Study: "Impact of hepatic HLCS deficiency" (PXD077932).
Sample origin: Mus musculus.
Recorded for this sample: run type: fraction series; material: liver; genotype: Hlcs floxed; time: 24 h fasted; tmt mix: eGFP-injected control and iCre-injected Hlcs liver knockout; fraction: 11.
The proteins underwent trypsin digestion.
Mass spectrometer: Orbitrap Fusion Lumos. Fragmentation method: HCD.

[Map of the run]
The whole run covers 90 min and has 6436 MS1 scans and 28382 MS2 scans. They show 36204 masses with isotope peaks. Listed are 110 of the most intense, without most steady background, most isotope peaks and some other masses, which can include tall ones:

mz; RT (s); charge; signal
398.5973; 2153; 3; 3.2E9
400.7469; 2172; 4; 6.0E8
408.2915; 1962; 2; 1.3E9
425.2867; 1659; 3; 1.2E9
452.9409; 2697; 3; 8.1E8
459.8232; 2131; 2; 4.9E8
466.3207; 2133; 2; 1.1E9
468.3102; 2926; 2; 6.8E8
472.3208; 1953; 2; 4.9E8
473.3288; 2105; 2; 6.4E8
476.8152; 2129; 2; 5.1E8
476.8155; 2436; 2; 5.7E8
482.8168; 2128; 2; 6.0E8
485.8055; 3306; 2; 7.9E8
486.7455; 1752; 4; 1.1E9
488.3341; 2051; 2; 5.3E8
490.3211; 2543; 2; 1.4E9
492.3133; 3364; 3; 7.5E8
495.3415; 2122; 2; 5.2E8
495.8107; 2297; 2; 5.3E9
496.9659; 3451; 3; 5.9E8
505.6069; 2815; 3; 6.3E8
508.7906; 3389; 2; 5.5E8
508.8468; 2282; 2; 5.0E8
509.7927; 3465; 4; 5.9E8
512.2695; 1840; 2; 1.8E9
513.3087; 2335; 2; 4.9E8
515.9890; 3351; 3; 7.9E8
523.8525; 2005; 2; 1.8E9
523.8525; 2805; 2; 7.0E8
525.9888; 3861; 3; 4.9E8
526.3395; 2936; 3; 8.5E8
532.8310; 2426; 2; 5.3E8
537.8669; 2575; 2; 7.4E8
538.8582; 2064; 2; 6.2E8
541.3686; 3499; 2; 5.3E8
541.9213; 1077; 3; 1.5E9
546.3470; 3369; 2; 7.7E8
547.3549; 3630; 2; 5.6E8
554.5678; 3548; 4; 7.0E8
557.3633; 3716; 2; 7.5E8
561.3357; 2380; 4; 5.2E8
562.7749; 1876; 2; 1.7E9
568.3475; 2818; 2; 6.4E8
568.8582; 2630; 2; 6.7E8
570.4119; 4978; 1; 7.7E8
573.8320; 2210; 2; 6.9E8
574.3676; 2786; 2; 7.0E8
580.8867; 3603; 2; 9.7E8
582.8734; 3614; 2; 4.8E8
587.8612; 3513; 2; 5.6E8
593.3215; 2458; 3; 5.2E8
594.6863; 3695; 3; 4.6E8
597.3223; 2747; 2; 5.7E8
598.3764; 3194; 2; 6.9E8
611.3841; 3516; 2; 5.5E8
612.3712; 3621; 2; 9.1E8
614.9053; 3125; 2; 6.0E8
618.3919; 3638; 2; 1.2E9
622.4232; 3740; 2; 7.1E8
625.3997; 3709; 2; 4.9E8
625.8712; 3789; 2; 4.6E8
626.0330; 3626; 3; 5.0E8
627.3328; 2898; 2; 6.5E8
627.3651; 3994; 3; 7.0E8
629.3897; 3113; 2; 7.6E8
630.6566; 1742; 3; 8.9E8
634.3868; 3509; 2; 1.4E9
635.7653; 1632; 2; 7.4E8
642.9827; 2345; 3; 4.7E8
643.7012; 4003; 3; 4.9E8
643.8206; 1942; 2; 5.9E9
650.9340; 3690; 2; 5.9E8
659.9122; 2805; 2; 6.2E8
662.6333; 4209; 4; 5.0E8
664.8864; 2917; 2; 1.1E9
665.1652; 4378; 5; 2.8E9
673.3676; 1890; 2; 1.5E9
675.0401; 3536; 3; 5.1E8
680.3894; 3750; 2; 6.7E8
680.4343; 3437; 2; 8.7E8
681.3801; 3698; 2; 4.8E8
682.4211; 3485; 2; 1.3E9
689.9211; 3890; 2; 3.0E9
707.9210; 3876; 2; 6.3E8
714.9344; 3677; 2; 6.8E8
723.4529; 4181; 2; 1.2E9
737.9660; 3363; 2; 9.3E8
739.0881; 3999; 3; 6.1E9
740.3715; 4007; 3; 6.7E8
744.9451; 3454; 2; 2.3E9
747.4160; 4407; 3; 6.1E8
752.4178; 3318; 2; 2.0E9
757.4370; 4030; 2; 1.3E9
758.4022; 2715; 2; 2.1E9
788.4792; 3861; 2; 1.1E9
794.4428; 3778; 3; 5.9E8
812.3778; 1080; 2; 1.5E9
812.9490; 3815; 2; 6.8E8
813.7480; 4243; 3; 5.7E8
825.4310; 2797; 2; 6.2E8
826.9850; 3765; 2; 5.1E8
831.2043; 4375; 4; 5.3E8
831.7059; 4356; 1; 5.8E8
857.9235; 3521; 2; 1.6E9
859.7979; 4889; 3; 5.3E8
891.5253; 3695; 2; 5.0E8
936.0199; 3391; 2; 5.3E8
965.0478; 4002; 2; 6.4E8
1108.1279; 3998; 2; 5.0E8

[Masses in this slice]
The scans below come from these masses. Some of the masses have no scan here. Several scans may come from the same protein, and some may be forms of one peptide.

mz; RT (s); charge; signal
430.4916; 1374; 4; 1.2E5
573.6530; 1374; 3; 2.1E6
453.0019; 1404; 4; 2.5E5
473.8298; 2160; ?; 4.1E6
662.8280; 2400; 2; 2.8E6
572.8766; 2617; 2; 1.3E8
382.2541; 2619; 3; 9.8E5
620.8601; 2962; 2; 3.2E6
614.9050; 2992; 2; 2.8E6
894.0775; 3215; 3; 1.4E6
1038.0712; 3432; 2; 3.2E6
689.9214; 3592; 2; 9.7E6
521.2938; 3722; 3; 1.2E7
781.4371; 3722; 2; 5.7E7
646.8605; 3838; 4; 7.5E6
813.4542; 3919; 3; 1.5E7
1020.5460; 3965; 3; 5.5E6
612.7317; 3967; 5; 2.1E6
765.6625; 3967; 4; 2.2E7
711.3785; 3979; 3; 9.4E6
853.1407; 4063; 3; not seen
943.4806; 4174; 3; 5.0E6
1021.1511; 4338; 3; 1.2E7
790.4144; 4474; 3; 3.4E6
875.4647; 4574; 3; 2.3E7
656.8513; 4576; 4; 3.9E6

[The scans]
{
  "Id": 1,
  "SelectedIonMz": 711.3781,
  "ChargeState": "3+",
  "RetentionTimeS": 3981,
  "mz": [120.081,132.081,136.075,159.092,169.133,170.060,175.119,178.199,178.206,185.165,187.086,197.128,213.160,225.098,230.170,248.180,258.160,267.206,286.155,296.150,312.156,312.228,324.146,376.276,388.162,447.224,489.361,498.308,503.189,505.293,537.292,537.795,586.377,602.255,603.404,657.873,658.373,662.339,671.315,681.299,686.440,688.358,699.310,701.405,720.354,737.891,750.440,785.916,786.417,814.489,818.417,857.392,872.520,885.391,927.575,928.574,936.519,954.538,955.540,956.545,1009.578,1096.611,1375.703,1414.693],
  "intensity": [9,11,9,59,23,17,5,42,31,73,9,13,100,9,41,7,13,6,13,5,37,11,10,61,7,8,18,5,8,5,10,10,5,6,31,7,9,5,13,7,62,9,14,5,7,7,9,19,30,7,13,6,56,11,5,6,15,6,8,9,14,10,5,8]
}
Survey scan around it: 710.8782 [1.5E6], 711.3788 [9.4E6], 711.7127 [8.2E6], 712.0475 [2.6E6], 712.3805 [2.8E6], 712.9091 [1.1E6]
Labelled peaks:
376.28 → y1 +K(+229.16)
489.36 → y2 +I
603.40 → y3 +N
750.44 → y4 +M(+15.99)
936.52 → y5 +W
537.29 → y6^2+ +H
662.34 → y8^2+ +YS
213.16 → b2 +VL
312.23 → b3 +V
498.31 → b4 +W
586.38 → y3-NH3
686.44 → y4-CH4SO
872.52 → y5-CH4SO
1009.58 → y6-CH4SO
505.29 → y6-CH4SO^2+
1096.61 → y7-CH4SO
185.17 → a2
312.16 → internal PVD
388.16 → internal YSH
503.19 → internal DYSH
699.31 → internal PVDYSH
136.08 → imm. Y
159.09 → imm. W
230.17 → tag ion
537.80 → y6^2+ isotope
Candidate peptides: {"VLVWPVDYSHWM(+15.99)NIK(+229.16)": 0.99}

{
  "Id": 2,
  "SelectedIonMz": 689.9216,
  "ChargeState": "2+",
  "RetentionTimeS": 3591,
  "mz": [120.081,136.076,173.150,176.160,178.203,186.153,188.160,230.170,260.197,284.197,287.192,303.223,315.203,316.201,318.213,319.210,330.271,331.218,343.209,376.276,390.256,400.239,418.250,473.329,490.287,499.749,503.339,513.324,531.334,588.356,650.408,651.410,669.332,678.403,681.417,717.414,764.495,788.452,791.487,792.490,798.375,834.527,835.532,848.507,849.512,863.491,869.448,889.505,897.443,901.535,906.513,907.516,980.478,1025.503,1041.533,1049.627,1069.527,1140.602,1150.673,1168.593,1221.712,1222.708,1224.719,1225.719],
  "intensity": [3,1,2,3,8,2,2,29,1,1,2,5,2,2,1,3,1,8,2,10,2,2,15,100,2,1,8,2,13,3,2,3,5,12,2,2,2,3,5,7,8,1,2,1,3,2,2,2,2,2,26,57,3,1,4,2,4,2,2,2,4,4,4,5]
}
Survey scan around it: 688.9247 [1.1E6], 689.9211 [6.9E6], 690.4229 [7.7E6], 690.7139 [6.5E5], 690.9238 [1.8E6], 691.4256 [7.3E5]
Labelled peaks:
376.28 → y1 +K(+229.16)
473.33 → y2 +P
588.36 → y3 +D
848.51 → y5 +FL
331.22 → b1 +(+229.16)-T
418.25 → b2 +S
531.33 → b3 +I
678.40 → b4 +F
791.49 → b5 +L
906.51 → b6 +D
400.24 → b2-H2O
513.32 → b3-H2O
303.22 → a1
390.26 → a2
503.34 → a3
650.41 → a4
120.08 → imm. F
230.17 → tag ion
Candidate peptides: {"(+229.16)-TSIFLDPK(+229.16)": 0.99}

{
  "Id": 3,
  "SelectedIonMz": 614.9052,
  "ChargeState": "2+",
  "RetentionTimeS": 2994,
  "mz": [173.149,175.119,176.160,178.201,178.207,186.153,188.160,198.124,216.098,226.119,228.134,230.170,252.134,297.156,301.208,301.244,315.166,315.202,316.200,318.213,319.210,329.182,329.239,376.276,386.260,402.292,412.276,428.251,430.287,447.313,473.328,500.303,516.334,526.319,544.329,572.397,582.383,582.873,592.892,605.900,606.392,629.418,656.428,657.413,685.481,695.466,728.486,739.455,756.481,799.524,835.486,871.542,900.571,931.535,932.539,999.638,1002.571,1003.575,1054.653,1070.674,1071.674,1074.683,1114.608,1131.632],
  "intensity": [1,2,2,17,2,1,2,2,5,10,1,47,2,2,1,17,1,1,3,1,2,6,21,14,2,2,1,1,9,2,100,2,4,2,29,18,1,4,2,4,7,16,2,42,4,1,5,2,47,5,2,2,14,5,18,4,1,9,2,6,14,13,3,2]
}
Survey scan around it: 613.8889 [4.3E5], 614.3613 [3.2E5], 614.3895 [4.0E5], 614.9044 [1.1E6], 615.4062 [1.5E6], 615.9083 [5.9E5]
Labelled peaks:
376.28 → y1 +K(+229.16)
473.33 → y2 +P
572.40 → y3 +V
685.48 → y4 +I
799.52 → y5 +N
900.57 → y6 +T
329.24 → b1 +(+229.16)-V
430.29 → b2 +T
544.33 → b3 +N
657.41 → b4 +I
756.48 → b5 +V
412.28 → b2-H2O
526.32 → b3-H2O
739.46 → b5-NH3
301.24 → a1
402.29 → a2
516.33 → a3
629.42 → a4
728.49 → a5
605.90 → precursor-H2O^2+
606.39 → precursor-NH3^2+
216.10 → internal TN
228.13 → internal NI
329.18 → internal TNI
428.25 → internal TNIV
230.17 → tag ion
Candidate peptides: {"(+229.16)-VTNIVPK(+229.16)": 0.99}

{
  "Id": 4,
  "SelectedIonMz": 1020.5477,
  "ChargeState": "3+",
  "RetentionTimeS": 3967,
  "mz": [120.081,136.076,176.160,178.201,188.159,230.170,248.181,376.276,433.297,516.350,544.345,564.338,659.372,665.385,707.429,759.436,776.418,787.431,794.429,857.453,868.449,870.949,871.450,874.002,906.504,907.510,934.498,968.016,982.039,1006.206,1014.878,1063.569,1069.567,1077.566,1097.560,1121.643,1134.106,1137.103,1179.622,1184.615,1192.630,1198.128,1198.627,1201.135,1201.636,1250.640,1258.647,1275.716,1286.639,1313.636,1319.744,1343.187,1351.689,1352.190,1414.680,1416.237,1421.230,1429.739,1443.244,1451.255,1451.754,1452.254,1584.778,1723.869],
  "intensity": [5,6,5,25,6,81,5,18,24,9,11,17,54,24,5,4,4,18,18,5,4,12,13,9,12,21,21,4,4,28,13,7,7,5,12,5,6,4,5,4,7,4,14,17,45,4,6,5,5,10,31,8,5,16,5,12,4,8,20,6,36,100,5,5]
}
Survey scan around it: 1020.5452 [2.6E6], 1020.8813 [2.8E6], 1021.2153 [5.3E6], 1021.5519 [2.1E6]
Labelled peaks:
376.28 → y1 +K(+229.16)
433.30 → y2 +G
564.34 → y3 +M
665.39 → y4 +T
794.43 → y5 +E
907.51 → y6 +I
1121.64 → y8 +TL
1319.74 → y10 +PT
874.00 → y14^2+
982.04 → y16^2+ +SE
1063.57 → y17^2+ +Y
1137.10 → y18^2+ +F
1201.14 → y19^2+ +Q
1258.65 → y20^2+ +D
1351.69 → y21^2+ +W
544.35 → b2 +K(+229.16)W
659.37 → b3 +D
787.43 → b4 +Q
934.50 → b5 +F
1097.56 → b6 +Y
1313.64 → b8 +SE
1414.68 → b9 +T
1584.78 → b11 +LG
870.95 → b12^2+ +R
1198.13 → b18^2+
776.42 → y5-H2O
1192.63 → y19-NH3^2+
1343.19 → y21-NH3^2+
1723.87 → b12-NH3
516.35 → a2
759.44 → a4
906.50 → a5
1069.57 → a6
1014.88 → precursor-NH3^3+
120.08 → imm. F
136.08 → imm. Y
230.17 → tag ion
871.45 → b12^2+ isotope
1201.64 → y19^2+ isotope
1352.19 → y21^2+ isotope
Candidate peptides: {"K(+229.16)WDQFYSETLGRPTTLIETMGK(+229.16)": 0.95}

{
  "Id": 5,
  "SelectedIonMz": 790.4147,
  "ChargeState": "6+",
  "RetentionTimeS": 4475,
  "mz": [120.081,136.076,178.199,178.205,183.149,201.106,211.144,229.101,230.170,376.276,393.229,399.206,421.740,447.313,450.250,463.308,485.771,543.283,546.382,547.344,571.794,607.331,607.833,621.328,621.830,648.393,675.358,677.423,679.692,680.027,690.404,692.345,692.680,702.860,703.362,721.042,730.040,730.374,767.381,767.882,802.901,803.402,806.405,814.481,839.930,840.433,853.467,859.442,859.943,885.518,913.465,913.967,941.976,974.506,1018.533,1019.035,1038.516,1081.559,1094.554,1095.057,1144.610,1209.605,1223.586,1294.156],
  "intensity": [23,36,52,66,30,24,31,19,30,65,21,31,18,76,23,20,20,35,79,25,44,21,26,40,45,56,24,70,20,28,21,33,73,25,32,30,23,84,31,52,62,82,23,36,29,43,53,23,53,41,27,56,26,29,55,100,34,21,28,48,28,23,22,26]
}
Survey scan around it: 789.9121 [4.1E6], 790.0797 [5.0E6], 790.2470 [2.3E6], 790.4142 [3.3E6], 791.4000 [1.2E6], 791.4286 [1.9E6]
Labelled peaks:
376.28 → y1 +K(+229.16)
447.31 → y2 +A
546.38 → y3 +V
677.42 → y4 +M
814.48 → y5 +H
885.52 → y6 +A
839.93 → y13^2+
913.47 → y14^2+ +F
1018.53 → y16^2+ +PL
1209.61 → b21^2+
802.90 → y12-NH3^2+
1081.56 → b9-H2O
399.21 → internal GIPM
120.08 → imm. F
136.08 → imm. Y
230.17 → tag ion
803.40 → y12-NH3^2+ isotope
840.43 → y13^2+ isotope
913.97 → y14^2+ isotope
1019.04 → y16^2+ isotope
Candidate peptides: {"(+229.16)-AFITHGGAN(+0.98)GLYEAIHHGIPMIGIPLFGEQHDNIAHMVAK(+229.16) as its M+1 isotope": 0.90}

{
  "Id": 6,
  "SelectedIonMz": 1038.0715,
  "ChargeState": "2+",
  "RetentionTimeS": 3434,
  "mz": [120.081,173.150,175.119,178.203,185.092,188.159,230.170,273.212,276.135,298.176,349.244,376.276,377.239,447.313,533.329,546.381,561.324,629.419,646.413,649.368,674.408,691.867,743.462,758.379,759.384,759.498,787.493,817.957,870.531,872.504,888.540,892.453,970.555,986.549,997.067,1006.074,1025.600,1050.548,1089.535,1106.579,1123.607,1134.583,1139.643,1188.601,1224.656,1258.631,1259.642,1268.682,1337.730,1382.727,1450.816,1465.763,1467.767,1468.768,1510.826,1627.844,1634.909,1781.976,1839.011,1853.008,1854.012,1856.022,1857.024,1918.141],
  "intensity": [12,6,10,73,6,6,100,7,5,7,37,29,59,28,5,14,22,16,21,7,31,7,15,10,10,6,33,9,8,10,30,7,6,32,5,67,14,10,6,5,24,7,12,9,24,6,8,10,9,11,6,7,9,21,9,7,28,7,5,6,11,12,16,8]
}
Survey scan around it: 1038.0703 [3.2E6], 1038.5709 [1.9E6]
Labelled peaks:
376.28 → y1 +K(+229.16)
447.31 → y2 +A
546.38 → y3 +V
1050.55 → y7
377.24 → b1 +(+229.16)-F
561.32 → b3 +PS
674.41 → b4 +L
787.49 → b5 +L
888.54 → b6 +T
1025.60 → b7 +H
1139.64 → b8 +N
1268.68 → b9 +E
1382.73 → b10 +N
691.87 → b10^2+
629.42 → y4-CH4SO
743.46 → y5-CH4SO
872.50 → y6-CH4SO
986.55 → y7-CH4SO
1123.61 → y8-CH4SO
1224.66 → y9-CH4SO
1337.73 → y10-CH4SO
1450.82 → y11-CH4SO
1634.91 → y13-CH4SO
870.53 → b6-H2O
1465.76 → b11-CH4SO
349.24 → a1
533.33 → a3
646.41 → a4
759.50 → a5
1006.07 → precursor-CH4SO^2+
298.18 → internal PSL
649.37 → internal PSLLTH
120.08 → imm. F
230.17 → tag ion
Candidate peptides: {"(+229.16)-FPSLLTHNENM(+15.99)VAK(+229.16)": 0.99}

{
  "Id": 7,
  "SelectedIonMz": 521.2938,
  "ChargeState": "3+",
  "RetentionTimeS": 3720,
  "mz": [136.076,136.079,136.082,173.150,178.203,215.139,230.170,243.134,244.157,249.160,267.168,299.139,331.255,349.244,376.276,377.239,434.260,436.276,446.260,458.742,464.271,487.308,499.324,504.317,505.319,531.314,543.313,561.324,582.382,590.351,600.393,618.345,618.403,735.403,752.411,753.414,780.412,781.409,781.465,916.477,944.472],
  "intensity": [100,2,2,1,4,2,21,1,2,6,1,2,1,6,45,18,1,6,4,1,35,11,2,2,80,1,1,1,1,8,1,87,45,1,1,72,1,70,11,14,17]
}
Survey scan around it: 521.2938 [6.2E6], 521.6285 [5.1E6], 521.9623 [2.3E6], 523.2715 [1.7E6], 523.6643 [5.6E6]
Labelled peaks:
376.28 → y1 +K(+229.16)
505.32 → y2 +E
618.40 → y3 +L
781.47 → y4 +Y
377.24 → b1 +(+229.16)-F
464.27 → b2 +S
561.32 → b3 +P
618.35 → b4 +G
781.41 → b5 +Y
944.47 → b6 +Y
487.31 → y2-H2O
244.16 → y2-H2O^2+
600.39 → y3-H2O
446.26 → b2-H2O
543.31 → b3-H2O
349.24 → a1
436.28 → a2
590.35 → a4
753.41 → a5
916.48 → a6
215.14 → internal LE-CO
243.13 → internal LE
136.08 → imm. Y
230.17 → tag ion
Candidate peptides: {"(+229.16)-FSPGYYLEK(+229.16)": 0.99}

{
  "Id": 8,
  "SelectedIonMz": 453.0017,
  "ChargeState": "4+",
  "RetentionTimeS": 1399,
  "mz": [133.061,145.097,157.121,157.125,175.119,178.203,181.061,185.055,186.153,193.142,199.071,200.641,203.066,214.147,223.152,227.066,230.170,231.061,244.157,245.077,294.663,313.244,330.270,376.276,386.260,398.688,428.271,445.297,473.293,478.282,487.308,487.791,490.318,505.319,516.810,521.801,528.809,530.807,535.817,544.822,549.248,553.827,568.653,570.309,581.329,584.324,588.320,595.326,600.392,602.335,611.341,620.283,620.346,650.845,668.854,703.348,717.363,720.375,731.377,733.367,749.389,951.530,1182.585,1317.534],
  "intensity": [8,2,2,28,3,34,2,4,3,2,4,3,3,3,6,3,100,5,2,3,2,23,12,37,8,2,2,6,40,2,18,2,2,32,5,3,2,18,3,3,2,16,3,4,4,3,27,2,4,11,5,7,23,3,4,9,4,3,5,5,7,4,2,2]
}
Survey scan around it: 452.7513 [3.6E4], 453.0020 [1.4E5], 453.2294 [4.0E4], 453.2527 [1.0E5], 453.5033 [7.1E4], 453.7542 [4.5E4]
Labelled peaks:
376.28 → y1 +K(+229.16)
505.32 → y2 +E
620.35 → y3 +D
749.39 → y4 +E
553.83 → y5^2+ +K(+229.16)
611.34 → y6^2+ +D
668.85 → y7^2+ +D
473.29 → b2 +DK(+229.16)
588.32 → b3 +D
294.66 → b3^2+
703.35 → b4 +D
530.81 → b5^2+ +K(+229.16)
595.33 → b6^2+ +E
717.36 → b8^2+ +DE
487.31 → y2-H2O
244.16 → y2-H2O^2+
602.34 → y3-H2O
731.38 → y4-H2O
544.82 → y5-H2O^2+
570.31 → b3-H2O
521.80 → b5-H2O^2+
445.30 → a2
203.07 → internal DD-CO
227.07 → internal ED-H2O
231.06 → internal DD
245.08 → internal ED
230.17 → tag ion
Candidate peptides: {"DK(+229.16)DDK(+229.16)EDEK(+229.16)": 0.98}

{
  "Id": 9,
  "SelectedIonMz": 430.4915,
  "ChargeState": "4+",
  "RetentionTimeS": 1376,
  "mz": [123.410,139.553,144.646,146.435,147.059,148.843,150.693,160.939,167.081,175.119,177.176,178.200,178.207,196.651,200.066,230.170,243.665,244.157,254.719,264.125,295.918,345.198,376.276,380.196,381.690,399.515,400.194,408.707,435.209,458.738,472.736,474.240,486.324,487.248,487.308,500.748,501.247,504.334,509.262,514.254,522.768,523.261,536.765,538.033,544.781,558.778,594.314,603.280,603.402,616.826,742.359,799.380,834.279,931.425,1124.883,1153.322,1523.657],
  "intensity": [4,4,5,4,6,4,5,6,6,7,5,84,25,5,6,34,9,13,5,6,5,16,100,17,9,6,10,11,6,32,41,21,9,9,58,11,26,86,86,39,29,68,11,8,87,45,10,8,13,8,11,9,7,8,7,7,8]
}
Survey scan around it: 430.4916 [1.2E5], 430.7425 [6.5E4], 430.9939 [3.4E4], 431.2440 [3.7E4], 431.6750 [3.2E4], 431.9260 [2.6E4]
Labelled peaks:
376.28 → y1 +K(+229.16)
504.33 → y2 +Q
603.40 → y3 +V
345.20 → b1 +(+229.16)-D
474.24 → b2 +E
603.28 → b3 +E
380.20 → b4^2+ +R
408.71 → b5^2+ +G
472.74 → b6^2+ +Q
523.26 → b7^2+ +T
558.78 → b8^2+ +A
486.32 → y2-H2O
487.31 → y2-NH3
244.16 → y2-NH3^2+
742.36 → b4-NH3
799.38 → b5-NH3
400.19 → b5-NH3^2+
514.25 → b7-H2O^2+
230.17 → tag ion
Candidate peptides: {"(+229.16)-DEERGQTAVQK(+229.16)": 0.99}

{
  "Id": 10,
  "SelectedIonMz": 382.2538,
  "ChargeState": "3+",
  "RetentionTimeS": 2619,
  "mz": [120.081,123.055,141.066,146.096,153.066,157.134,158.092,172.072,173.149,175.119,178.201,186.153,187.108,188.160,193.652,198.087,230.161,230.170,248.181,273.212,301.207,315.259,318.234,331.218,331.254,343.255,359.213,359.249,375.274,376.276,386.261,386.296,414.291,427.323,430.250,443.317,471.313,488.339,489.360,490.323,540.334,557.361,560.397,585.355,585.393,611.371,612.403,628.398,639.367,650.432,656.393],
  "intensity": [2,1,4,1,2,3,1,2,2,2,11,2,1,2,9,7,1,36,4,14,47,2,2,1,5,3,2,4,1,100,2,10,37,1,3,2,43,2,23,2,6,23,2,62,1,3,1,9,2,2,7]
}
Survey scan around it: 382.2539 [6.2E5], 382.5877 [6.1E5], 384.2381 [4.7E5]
Labelled peaks:
376.28 → y1 +K(+229.16)
489.36 → y2 +L
560.40 → y3 +A
301.21 → b1 +(+229.16)-A
414.29 → b2 +I
471.31 → b3 +G
585.36 → b4 +N
656.39 → b5 +A
359.25 → y1-NH3
639.37 → b5-NH3
273.21 → a1
386.30 → a2
443.32 → a3
557.36 → a4
628.40 → a5
172.07 → internal GN
230.17 → tag ion
Candidate peptides: {"(+229.16)-AIGNALK(+229.16)": 0.98}

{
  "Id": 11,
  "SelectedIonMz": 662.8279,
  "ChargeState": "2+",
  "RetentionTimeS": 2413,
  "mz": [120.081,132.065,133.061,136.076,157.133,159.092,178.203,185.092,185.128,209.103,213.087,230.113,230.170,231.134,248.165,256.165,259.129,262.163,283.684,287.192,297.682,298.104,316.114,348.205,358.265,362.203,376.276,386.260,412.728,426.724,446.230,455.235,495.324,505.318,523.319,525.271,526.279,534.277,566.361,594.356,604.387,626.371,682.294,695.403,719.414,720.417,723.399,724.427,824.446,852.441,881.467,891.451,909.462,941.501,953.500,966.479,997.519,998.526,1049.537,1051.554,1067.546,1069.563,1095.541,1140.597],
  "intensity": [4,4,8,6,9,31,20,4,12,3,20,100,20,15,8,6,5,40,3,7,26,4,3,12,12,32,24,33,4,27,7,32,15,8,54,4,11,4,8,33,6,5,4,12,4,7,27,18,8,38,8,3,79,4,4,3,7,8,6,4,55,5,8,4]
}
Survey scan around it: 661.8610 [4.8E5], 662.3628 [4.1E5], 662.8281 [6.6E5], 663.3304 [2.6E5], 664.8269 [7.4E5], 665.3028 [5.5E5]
Labelled peaks:
133.06 → y1 +N
230.11 → y2 +P
287.19 → b1 +(+229.16)-G
386.26 → b2 +V
523.32 → b3 +H
594.36 → b4 +A
723.40 → b5 +E
362.20 → b5^2+
852.44 → b6 +E
426.72 → b6^2+
909.46 → b7 +G
455.24 → b7^2+
1095.54 → b8 +W
213.09 → y2-NH3
891.45 → b7-H2O
446.23 → b7-H2O^2+
358.27 → a2
495.32 → a3
566.36 → a4
695.40 → a5
824.45 → a6
881.47 → a7
1067.55 → a8
209.10 → internal HA
298.10 → internal EEG-H2O
316.11 → internal EEG
159.09 → imm. W
230.17 → tag ion
Candidate peptides: {"(+229.16)-GVHAEEGWPN": 0.99}

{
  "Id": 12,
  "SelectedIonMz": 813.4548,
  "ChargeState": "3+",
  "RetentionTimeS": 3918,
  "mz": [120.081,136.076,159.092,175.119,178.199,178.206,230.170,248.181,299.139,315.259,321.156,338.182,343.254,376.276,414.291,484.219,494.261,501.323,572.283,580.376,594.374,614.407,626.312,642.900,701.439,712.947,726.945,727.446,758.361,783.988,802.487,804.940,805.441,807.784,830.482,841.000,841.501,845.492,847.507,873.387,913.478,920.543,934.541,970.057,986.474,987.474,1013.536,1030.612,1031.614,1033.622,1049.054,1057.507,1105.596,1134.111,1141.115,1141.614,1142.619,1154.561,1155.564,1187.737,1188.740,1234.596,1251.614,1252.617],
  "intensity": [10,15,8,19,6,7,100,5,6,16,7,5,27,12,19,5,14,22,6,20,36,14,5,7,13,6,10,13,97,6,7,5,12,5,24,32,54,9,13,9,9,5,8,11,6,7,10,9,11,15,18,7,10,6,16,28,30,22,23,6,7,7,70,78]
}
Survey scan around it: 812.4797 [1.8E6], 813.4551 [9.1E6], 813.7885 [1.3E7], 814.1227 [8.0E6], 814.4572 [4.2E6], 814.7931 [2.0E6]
Labelled peaks:
175.12 → y1 +R
338.18 → y2 +Y
572.28 → y4 +AY
758.36 → y5 +W
873.39 → y6 +D
986.47 → y7 +I
1057.51 → y8 +A
1154.56 → y9 +P
1251.61 → y10 +P
626.31 → y10^2+
804.94 → y11^2+ +K(+229.16)
343.25 → b1 +(+229.16)-L
414.29 → b2 +A
501.32 → b3 +S
614.41 → b4 +L
701.44 → b5 +S
830.48 → b6 +E
1187.74 → b7 +K(+229.16)
594.37 → b7^2+
642.90 → b8^2+ +P
726.95 → b10^2+ +PA
841.00 → b12^2+ +ID
321.16 → y2-NH3
484.22 → y3-NH3
1234.60 → y10-NH3
315.26 → a1
802.49 → a6
807.78 → precursor-NH3^3+
494.26 → internal PPAID
136.08 → imm. Y
159.09 → imm. W
230.17 → tag ion
727.45 → b10^2+ isotope
841.50 → b12^2+ isotope
987.47 → y7 isotope
1155.56 → y9 isotope
1188.74 → b7 isotope
1252.62 → y10 isotope
Candidate peptides: {"(+229.16)-LASLSEK(+229.16)PPAIDWAYYR": 0.99}

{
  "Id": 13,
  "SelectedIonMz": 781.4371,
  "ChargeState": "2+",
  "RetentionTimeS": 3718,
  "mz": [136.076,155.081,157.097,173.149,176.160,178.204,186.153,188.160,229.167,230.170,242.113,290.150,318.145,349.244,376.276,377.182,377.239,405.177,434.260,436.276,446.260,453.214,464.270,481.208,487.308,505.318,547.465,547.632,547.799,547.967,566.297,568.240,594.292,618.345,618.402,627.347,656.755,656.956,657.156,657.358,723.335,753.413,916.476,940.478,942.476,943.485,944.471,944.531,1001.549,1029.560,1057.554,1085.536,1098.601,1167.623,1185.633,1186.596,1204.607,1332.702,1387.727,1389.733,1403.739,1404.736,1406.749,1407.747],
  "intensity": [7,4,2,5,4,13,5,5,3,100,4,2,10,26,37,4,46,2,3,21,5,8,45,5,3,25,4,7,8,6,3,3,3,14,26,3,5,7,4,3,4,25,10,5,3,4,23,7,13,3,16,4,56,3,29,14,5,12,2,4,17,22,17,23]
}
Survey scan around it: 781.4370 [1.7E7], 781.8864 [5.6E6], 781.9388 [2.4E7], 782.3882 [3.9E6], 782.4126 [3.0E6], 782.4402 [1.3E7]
The same neutral mass as scan 7, in a different charge state and at about the same time. Recurring here: that scan's b1, b2, b4, b6, y1, y2 and y3.
Labelled peaks:
376.28 → y1 +K(+229.16)
505.32 → y2 +E
618.40 → y3 +L
944.53 → y5 +YY
1001.55 → y6 +G
1098.60 → y7 +P
1185.63 → y8 +S
377.24 → b1 +(+229.16)-F
464.27 → b2 +S
618.35 → b4 +PG
944.47 → b6 +YY
1057.55 → b7 +L
1186.60 → b8 +E
487.31 → y2-H2O
1167.62 → y8-H2O
446.26 → b2-H2O
349.24 → a1
436.28 → a2
916.48 → a6
1029.56 → a7
155.08 → internal PG
242.11 → internal SPG
318.15 → internal PGY
405.18 → internal SPGY
481.21 → internal PGYY
594.29 → internal PGYYL
723.34 → internal PGYYLE
136.08 → imm. Y
230.17 → tag ion
Candidate peptides: {"(+229.16)-FSPGYYLEK(+229.16)": 0.99}

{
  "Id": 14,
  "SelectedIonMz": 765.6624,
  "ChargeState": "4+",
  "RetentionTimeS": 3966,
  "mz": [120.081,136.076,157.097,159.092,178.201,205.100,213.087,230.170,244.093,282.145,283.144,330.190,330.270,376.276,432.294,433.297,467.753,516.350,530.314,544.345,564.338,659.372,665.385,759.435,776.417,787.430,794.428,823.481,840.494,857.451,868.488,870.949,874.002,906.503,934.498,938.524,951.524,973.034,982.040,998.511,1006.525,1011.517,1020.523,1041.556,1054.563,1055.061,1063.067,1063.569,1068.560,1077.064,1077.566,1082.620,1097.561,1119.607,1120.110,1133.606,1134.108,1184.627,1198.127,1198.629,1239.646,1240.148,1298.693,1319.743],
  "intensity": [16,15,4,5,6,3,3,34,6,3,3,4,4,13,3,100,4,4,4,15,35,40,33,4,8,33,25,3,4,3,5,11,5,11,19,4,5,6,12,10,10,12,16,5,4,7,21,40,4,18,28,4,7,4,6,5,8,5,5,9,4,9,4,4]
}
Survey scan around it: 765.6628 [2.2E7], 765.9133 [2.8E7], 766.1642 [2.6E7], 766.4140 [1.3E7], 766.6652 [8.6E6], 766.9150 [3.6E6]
Same neutral mass as scan 4, at another charge and at about the same time. Recurring here: that scan's y2, y3, y4, y5, y10, y14^2+, y16^2+ and y17^2+.
Labelled peaks:
376.28 → y1 +K(+229.16)
433.30 → y2 +G
564.34 → y3 +M
665.39 → y4 +T
794.43 → y5 +E
1319.74 → y10
823.48 → y13^2+ +LGR
874.00 → y14^2+ +T
938.52 → y15^2+ +E
982.04 → y16^2+ +S
1063.57 → y17^2+ +Y
544.35 → b2 +K(+229.16)W
659.37 → b3 +D
330.19 → b3^2+
787.43 → b4 +Q
934.50 → b5 +F
467.75 → b5^2+
1097.56 → b6 +Y
870.95 → b12^2+
1020.52 → b15^2+ +PTT
1077.06 → b16^2+ +L
1133.61 → b17^2+ +I
1198.13 → b18^2+ +E
776.42 → y5-H2O
973.03 → y16-H2O^2+
1054.56 → y17-H2O^2+
1055.06 → y17-NH3^2+
1011.52 → b15-H2O^2+
1068.56 → b16-NH3^2+
1239.65 → b19-H2O^2+
1240.15 → b19-NH3^2+
330.27 → a1
516.35 → a2
759.44 → a4
906.50 → a5
244.09 → internal DQ
120.08 → imm. F
136.08 → imm. Y
159.09 → imm. W
230.17 → tag ion
1077.57 → b16^2+ isotope
1134.11 → b17^2+ isotope
1198.63 → b18^2+ isotope
Candidate peptides: {"K(+229.16)WDQFYSETLGRPTTLIETMGK(+229.16)": 0.99}

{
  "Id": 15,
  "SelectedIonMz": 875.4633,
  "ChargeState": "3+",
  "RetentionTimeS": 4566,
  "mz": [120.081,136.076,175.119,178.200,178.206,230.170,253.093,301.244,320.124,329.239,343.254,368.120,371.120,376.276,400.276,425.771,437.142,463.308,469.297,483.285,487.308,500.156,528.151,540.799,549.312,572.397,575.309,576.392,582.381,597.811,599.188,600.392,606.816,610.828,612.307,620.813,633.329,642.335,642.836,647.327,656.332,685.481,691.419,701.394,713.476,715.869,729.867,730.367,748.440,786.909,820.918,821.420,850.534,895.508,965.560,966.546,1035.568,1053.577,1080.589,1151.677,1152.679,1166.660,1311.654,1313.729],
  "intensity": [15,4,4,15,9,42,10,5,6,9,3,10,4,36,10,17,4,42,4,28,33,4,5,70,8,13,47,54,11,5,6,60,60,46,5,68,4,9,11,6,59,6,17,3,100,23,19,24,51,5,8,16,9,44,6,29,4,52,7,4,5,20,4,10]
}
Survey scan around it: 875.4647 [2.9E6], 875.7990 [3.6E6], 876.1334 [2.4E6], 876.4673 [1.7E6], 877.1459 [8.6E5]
Labelled peaks:
376.28 → y1 +K(+229.16)
463.31 → y2 +S
576.39 → y3 +L
691.42 → y4 +D
748.44 → y5 +G
895.51 → y6 +F
966.55 → y7 +A
1053.58 → y8 +S
1166.66 → y9 +L
1313.73 → y10 +F
329.24 → b1 +(+229.16)-V
400.28 → b2 +A
487.31 → b3 +S
600.39 → b4 +I
713.48 → b5 +L
850.53 → b6 +H
425.77 → b6^2+
965.56 → b7 +D
483.29 → b7^2+
1080.59 → b8 +D
540.80 → b8^2+
620.81 → b9^2+ +C(+57.02)
1311.65 → b10 +A
656.33 → b10^2+
729.87 → b11^2+ +F
1035.57 → y8-H2O
469.30 → b3-H2O
582.38 → b4-H2O
647.33 → b10-H2O^2+
820.92 → b13-H2O^2+
301.24 → a1
572.40 → a4
685.48 → a5
253.09 → internal HD
320.12 → internal FGD
368.12 → internal HDD
528.15 → internal HDDC(+57.02)
120.08 → imm. F
230.17 → tag ion
730.37 → b11^2+ isotope
Candidate peptides: {"(+229.16)-VASILHDDC(+57.02)AFLSAFGDLSK(+229.16)": 0.99}

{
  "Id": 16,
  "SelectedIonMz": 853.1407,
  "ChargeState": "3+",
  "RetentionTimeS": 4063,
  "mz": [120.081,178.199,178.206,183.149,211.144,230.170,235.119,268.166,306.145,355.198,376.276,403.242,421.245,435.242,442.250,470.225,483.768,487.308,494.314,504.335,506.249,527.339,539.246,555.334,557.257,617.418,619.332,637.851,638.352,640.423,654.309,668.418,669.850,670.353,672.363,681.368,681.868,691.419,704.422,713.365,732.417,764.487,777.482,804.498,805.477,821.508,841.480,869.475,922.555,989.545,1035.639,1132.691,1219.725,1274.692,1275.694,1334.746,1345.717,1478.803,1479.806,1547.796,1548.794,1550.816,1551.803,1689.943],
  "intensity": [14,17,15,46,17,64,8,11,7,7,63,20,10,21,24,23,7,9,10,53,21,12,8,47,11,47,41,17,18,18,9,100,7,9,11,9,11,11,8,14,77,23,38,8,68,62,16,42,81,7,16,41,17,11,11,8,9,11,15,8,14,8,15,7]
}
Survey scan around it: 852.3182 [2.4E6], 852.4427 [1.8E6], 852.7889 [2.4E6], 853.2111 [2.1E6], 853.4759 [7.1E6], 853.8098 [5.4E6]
Labelled peaks:
376.28 → y1 +K(+229.16)
504.34 → y2 +Q
617.42 → y3 +L
764.49 → y4 +F
821.51 → y5 +G
922.56 → y6 +T
1035.64 → y7 +I
1132.69 → y8 +P
1219.73 → y9 +S
1334.75 → y10 +D
1478.80 → y12 +GS
506.25 → b2 +(+229.16)-M(+15.99)E
619.33 → b3 +L
732.42 → b4 +L
869.48 → b5 +H
435.24 → b5^2+
483.77 → b6^2+ +P
669.85 → b10^2+
713.37 → b11^2+ +S
487.31 → y2-NH3
442.25 → b2-CH4SO
555.33 → b3-CH4SO
668.42 → b4-CH4SO
805.48 → b5-CH4SO
1274.69 → b10-CH4SO
704.42 → a4
841.48 → a5
183.15 → internal PL-CO
211.14 → internal PL
235.12 → internal HP
268.17 → internal PLG
306.15 → internal TGF
355.20 → internal PLGS
470.23 → internal PLGSD
557.26 → internal PLGSDS
120.08 → imm. F
230.17 → tag ion
670.35 → b10^2+ isotope
1275.69 → b10-CH4SO isotope
1479.81 → y12 isotope
Candidate peptides: {"(+229.16)-M(+15.99)ELLHPLGSDSPITGFLQK(+229.16)": 0.99}

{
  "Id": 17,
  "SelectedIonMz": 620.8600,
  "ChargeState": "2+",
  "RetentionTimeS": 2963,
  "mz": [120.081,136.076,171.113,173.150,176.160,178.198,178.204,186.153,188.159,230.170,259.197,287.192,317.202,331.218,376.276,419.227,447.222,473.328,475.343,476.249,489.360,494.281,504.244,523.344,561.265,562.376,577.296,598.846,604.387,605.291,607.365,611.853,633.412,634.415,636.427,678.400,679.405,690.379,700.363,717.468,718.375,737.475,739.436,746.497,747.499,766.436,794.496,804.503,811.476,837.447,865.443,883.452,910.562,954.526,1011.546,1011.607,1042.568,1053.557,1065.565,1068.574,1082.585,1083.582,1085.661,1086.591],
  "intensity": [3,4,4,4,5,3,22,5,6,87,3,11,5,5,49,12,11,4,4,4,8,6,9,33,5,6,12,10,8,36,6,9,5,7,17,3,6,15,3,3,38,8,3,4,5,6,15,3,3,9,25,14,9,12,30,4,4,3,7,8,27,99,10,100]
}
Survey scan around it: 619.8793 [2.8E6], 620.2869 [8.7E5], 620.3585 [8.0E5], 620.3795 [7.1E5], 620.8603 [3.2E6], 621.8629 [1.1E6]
Labelled peaks:
376.28 → y1 +K(+229.16)
523.34 → y2 +F
636.43 → y3 +L
737.48 → y4 +T
794.50 → y5 +G
954.53 → y6 +C(+57.02)
287.19 → b1 +(+229.16)-G
447.22 → b2 +C(+57.02)
504.24 → b3 +G
605.29 → b4 +T
718.38 → b5 +L
865.44 → b6 +F
700.36 → b5-H2O
259.20 → a1
419.23 → a2
476.25 → a3
577.30 → a4
690.38 → a5
837.45 → a6
611.85 → precursor-H2O^2+
120.08 → imm. F
230.17 → tag ion
Candidate peptides: {"(+229.16)-GC(+57.02)GTLFK(+229.16)": 0.99}

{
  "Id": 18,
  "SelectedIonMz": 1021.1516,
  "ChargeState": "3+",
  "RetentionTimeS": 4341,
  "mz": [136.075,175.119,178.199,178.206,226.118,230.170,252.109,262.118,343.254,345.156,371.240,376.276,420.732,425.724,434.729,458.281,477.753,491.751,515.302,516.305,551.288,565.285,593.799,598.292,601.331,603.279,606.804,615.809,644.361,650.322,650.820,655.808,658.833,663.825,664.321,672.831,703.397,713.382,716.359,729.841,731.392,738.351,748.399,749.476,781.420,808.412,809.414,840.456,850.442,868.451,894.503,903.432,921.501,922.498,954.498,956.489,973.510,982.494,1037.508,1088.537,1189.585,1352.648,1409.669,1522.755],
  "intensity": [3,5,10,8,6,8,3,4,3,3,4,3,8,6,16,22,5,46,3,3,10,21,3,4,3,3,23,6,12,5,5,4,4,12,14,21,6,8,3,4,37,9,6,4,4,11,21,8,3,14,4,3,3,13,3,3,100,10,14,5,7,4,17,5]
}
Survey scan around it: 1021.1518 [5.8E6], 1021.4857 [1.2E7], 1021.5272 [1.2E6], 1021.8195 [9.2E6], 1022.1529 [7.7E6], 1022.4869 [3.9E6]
Labelled peaks:
175.12 → y1 +R
1037.51 → y8
343.25 → b1 +(+229.16)-L
458.28 → b2 +D
644.36 → b3 +W
731.39 → b4 +S
868.45 → b5 +H
434.73 → b5^2+
982.49 → b6 +N
491.75 → b6^2+
565.29 → b7^2+ +F
615.81 → b8^2+ +T
672.83 → b9^2+ +N
738.35 → b10^2+ +M
371.24 → y3-CH4SO
601.33 → y5-CH4SO
748.40 → y6-CH4SO
973.51 → y8-CH4SO
1088.54 → y9-CH4SO
1189.59 → y10-CH4SO
1352.65 → y11-CH4SO
1409.67 → y12-CH4SO
1522.76 → y13-CH4SO
713.38 → b4-H2O
850.44 → b5-H2O
425.72 → b5-H2O^2+
606.80 → b8-H2O^2+
663.83 → b9-H2O^2+
664.32 → b9-NH3^2+
729.84 → b10-NH3^2+
703.40 → a4
840.46 → a5
954.50 → a6
226.12 → internal PQ
252.11 → internal HN
262.12 → internal NF
603.28 → internal PQFTE
716.36 → internal PQFTEL
136.08 → imm. Y
230.17 → tag ion
Candidate peptides: {"(+229.16)-LDWSHNFTNMLGYTDPQFTELM(+15.99)R": 0.99}

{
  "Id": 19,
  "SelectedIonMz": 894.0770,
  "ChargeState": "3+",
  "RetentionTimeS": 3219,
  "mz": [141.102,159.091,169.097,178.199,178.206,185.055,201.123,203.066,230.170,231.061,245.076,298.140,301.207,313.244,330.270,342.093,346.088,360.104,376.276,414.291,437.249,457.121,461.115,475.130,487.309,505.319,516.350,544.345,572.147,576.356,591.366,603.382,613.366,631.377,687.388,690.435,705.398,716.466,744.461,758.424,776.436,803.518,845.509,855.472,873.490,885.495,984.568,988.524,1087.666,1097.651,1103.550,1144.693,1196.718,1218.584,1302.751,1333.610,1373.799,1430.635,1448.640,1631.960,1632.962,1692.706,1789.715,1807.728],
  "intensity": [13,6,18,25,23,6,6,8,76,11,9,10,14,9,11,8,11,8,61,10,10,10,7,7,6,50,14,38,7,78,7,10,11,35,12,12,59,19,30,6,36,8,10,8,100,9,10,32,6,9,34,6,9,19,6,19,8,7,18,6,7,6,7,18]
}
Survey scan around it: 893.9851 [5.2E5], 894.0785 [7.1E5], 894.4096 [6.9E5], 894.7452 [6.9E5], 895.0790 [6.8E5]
Labelled peaks:
376.28 → y1 +K(+229.16)
505.32 → y2 +E
576.36 → y3 +A
705.40 → y4 +E
776.44 → y5 +A
544.35 → b2 +K(+229.16)W
631.38 → b3 +S
744.46 → b4 +L
988.52 → b6 +ED
1103.55 → b7 +D
1218.58 → b8 +D
1333.61 → b9 +D
1448.64 → b10 +D
1692.71 → b12 +ED
1807.73 → b13 +D
487.31 → y2-H2O
687.39 → y4-H2O
758.42 → y5-H2O
855.47 → y6-H2O
613.37 → b3-H2O
1430.64 → b10-H2O
1789.72 → b13-H2O
330.27 → a1
516.35 → a2
603.38 → a3
716.47 → a4
141.10 → internal PA-CO
169.10 → internal PA
201.12 → internal SL
203.07 → internal DD-CO
231.06 → internal DD
245.08 → internal ED
298.14 → internal PAE
342.09 → internal EDD-H2O
346.09 → internal DDD
360.10 → internal EDD
461.12 → internal DDDD
475.13 → internal EDDD
159.09 → imm. W
230.17 → tag ion
Candidate peptides: {"K(+229.16)WSLEDDDDDEDDPAEAEK(+229.16)": 0.98}

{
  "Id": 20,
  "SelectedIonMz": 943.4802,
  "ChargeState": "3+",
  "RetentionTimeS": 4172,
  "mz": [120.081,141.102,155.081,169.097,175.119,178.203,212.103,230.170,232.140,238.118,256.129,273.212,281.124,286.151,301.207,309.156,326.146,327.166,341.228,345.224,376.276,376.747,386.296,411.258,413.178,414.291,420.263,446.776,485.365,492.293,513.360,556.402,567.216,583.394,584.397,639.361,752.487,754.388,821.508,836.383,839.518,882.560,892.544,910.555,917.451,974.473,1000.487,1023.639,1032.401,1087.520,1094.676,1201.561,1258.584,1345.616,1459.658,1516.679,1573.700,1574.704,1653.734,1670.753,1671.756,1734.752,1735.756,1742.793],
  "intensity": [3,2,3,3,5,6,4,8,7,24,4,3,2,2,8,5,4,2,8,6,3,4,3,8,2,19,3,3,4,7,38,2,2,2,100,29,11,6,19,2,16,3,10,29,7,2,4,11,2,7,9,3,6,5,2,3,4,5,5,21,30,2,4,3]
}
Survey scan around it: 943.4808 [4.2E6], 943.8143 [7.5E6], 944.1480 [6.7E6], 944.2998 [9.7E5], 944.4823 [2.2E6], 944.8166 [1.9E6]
Labelled peaks:
175.12 → y1 +R
232.14 → y2 +G
345.22 → y3 +L
492.29 → y4 +F
639.36 → y5 +F
754.39 → y6 +D
917.45 → y7 +Y
1734.75 → y16
301.21 → b1 +(+229.16)-A
414.29 → b2 +L
513.36 → b3 +V
584.40 → b4 +A
752.49 → b6 +PA
839.52 → b7 +S
910.56 → b8 +A
1023.64 → b9 +L
1094.68 → b10 +A
1000.49 → y8-CH4SO
1087.52 → y9-CH4SO
1201.56 → y10-CH4SO
1258.58 → y11-CH4SO
1345.62 → y12-CH4SO
1459.66 → y13-CH4SO
1516.68 → y14-CH4SO
1573.70 → y15-CH4SO
1670.75 → y16-CH4SO
821.51 → b7-H2O
892.54 → b8-H2O
273.21 → a1
386.30 → a2
485.37 → a3
556.40 → a4
882.56 → a8
141.10 → internal AP-CO
155.08 → internal PG
169.10 → internal AP
212.10 → internal PGG
238.12 → internal PAS-H2O
256.13 → internal PAS
326.15 → internal PGGN
327.17 → internal APAS
413.18 → internal PGGNS
120.08 → imm. F
230.17 → tag ion
1574.70 → y15-CH4SO isotope
1671.76 → y16-CH4SO isotope
1735.76 → y16 isotope
Candidate peptides: {"(+229.16)-ALVAPASALAPGGNSGNSM(+15.99)YDFFLGR": 0.99}

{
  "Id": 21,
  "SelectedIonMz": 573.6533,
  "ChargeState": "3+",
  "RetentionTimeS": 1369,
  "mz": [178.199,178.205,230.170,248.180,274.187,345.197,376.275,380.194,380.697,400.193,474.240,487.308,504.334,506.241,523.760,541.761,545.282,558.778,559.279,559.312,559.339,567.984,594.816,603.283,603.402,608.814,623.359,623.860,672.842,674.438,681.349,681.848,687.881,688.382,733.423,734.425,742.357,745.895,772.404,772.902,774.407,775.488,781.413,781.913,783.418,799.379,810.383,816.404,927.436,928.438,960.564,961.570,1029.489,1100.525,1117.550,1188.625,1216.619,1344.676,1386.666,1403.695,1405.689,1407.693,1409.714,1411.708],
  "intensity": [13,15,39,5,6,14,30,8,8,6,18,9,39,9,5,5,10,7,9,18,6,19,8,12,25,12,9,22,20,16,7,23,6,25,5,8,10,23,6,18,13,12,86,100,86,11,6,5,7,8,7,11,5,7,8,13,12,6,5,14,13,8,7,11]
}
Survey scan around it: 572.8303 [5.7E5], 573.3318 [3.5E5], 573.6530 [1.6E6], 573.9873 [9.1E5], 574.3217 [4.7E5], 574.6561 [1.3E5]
Same neutral mass as scan 9, at another charge and at about the same time. The peaks in common include that scan's b1, b2, b3, b4^2+, b8^2+, y1, y2 and y3.
Labelled peaks:
376.28 → y1 +K(+229.16)
504.33 → y2 +Q
603.40 → y3 +V
674.44 → y4 +A
775.49 → y5 +T
960.56 → y7 +GQ
623.36 → y9^2+ +ER
687.88 → y10^2+ +E
345.20 → b1 +(+229.16)-D
474.24 → b2 +E
603.28 → b3 +E
380.19 → b4^2+ +R
816.40 → b5 +G
558.78 → b8^2+ +QTA
487.31 → y2-NH3
742.36 → b4-NH3
799.38 → b5-NH3
400.19 → b5-NH3^2+
927.44 → b6-NH3
230.17 → tag ion
559.28 → b8^2+ isotope
928.44 → b6-NH3 isotope
Candidate peptides: {"(+229.16)-DEERGQTAVQK(+229.16)": 0.99}

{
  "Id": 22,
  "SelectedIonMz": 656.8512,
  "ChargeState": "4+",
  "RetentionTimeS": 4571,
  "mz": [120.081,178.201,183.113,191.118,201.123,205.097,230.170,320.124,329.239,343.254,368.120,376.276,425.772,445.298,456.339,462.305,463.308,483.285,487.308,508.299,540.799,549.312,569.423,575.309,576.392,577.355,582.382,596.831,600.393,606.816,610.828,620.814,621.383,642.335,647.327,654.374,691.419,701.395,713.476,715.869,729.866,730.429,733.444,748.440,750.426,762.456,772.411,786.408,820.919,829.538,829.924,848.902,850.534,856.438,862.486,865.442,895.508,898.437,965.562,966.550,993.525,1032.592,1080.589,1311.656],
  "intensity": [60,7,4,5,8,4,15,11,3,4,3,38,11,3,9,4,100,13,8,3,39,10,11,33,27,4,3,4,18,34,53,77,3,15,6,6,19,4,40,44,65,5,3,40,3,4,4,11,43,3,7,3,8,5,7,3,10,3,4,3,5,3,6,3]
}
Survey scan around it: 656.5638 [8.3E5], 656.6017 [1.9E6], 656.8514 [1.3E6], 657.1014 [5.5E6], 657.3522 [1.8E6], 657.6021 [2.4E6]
Same neutral mass as scan 15, in a different charge state and at about the same time. The peaks in common include that scan's b11^2+, y1, y2, y3, y4, y5, y6 and y7.
Labelled peaks:
376.28 → y1 +K(+229.16)
463.31 → y2 +S
576.39 → y3 +L
691.42 → y4 +D
748.44 → y5 +G
895.51 → y6 +F
966.55 → y7 +A
329.24 → b1 +(+229.16)-V
487.31 → b3 +AS
600.39 → b4 +I
713.48 → b5 +L
850.53 → b6 +H
425.77 → b6^2+
965.56 → b7 +D
483.29 → b7^2+
1080.59 → b8 +D
540.80 → b8^2+
620.81 → b9^2+ +C(+57.02)
1311.66 → b10 +A
729.87 → b11^2+ +F
786.41 → b12^2+ +L
829.92 → b13^2+ +S
865.44 → b14^2+ +A
445.30 → y2-H2O
730.43 → y5-H2O
582.38 → b4-H2O
647.33 → b10-H2O^2+
820.92 → b13-H2O^2+
856.44 → b14-H2O^2+
183.11 → internal SI-H2O
201.12 → internal SI
205.10 → internal FG
320.12 → internal FGD
368.12 → internal HDD
120.08 → imm. F
230.17 → tag ion
Candidate peptides: {"(+229.16)-VASILHDDC(+57.02)AFLSAFGDLSK(+229.16)": 0.99}

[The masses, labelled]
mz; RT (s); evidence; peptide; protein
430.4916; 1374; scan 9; (+229.16)-DEERGQTAVQK(+229.16); Cbr1
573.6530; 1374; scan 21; (+229.16)-DEERGQTAVQK(+229.16); Cbr1
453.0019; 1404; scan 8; DK(+229.16)DDK(+229.16)EDEK(+229.16); Ddx46
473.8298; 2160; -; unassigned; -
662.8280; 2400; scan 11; (+229.16)-GVHAEEGWPN; Cbr1
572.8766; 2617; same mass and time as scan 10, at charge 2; (+229.16)-AIGNALK(+229.16); Atp5pd
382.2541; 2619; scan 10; (+229.16)-AIGNALK(+229.16); Atp5pd
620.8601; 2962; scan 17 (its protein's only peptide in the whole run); (+229.16)-GC(+57.02)GTLFK(+229.16); Nags (rests on one peptide)
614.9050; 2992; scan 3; (+229.16)-VTNIVPK(+229.16); Stt3b
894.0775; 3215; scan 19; K(+229.16)WSLEDDDDDEDDPAEAEK(+229.16); Ddx46
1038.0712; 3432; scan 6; (+229.16)-FPSLLTHNENM(+15.99)VAK(+229.16); Rpl10a
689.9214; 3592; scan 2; (+229.16)-TSIFLDPK(+229.16); Ugt2b36
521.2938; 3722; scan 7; (+229.16)-FSPGYYLEK(+229.16); Ugt2b36
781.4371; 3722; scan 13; (+229.16)-FSPGYYLEK(+229.16); Ugt2b36
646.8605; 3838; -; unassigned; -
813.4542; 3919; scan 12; (+229.16)-LASLSEK(+229.16)PPAIDWAYYR; Atp5pd
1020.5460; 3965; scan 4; K(+229.16)WDQFYSETLGRPTTLIETMGK(+229.16); Ugt2b36
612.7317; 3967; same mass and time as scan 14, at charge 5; K(+229.16)WDQFYSETLGRPTTLIETMGK(+229.16); Ugt2b36
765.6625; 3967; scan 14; K(+229.16)WDQFYSETLGRPTTLIETMGK(+229.16); Ugt2b36
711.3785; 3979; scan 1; VLVWPVDYSHWM(+15.99)NIK(+229.16); Ugt2b36
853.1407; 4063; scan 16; (+229.16)-M(+15.99)ELLHPLGSDSPITGFLQK(+229.16); Mcee
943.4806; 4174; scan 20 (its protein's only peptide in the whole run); (+229.16)-ALVAPASALAPGGNSGNSM(+15.99)YDFFLGR; Tm7sf2 (rests on one peptide)
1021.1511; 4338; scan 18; (+229.16)-LDWSHNFTNMLGYTDPQFTELM(+15.99)R; Cs
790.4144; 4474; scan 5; (+229.16)-AFITHGGAN(+0.98)GLYEAIHHGIPMIGIPLFGEQHDNIAHMVAK(+229.16) as its M+1 isotope; Ugt2b36
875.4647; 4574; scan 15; (+229.16)-VASILHDDC(+57.02)AFLSAFGDLSK(+229.16); Erp44
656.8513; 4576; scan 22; (+229.16)-VASILHDDC(+57.02)AFLSAFGDLSK(+229.16); Erp44

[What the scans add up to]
- Scans 1, 2, 4, 5, 7, 13 and 14: 5 peptides of UDP-glucuronosyltransferase (Ugt2b36, Q3UEP4). These scans cover residues 26-40, 60-67, 175-183, 232-253 and 371-410 of its 530 residues.
- Scans 8 and 19: 2 peptides of Probable ATP-dependent RNA helicase DDX46 (Ddx46, Q569Z5). These scans cover residues 136-144 and 197-215 of its 1032 residues.
- Scans 9, 11 and 21: 2 peptides of Carbonyl reductase [NADPH] 1 (Cbr1, P48758). These scans cover residues 39-49 and 182-191 of its 277 residues.
- Scans 10 and 12: 2 peptides of ATP synthase peripheral stalk subunit d, mitochondrial (Atp5pd, Q9DCX2). These scans cover residues 26-32 and 42-58 of its 161 residues.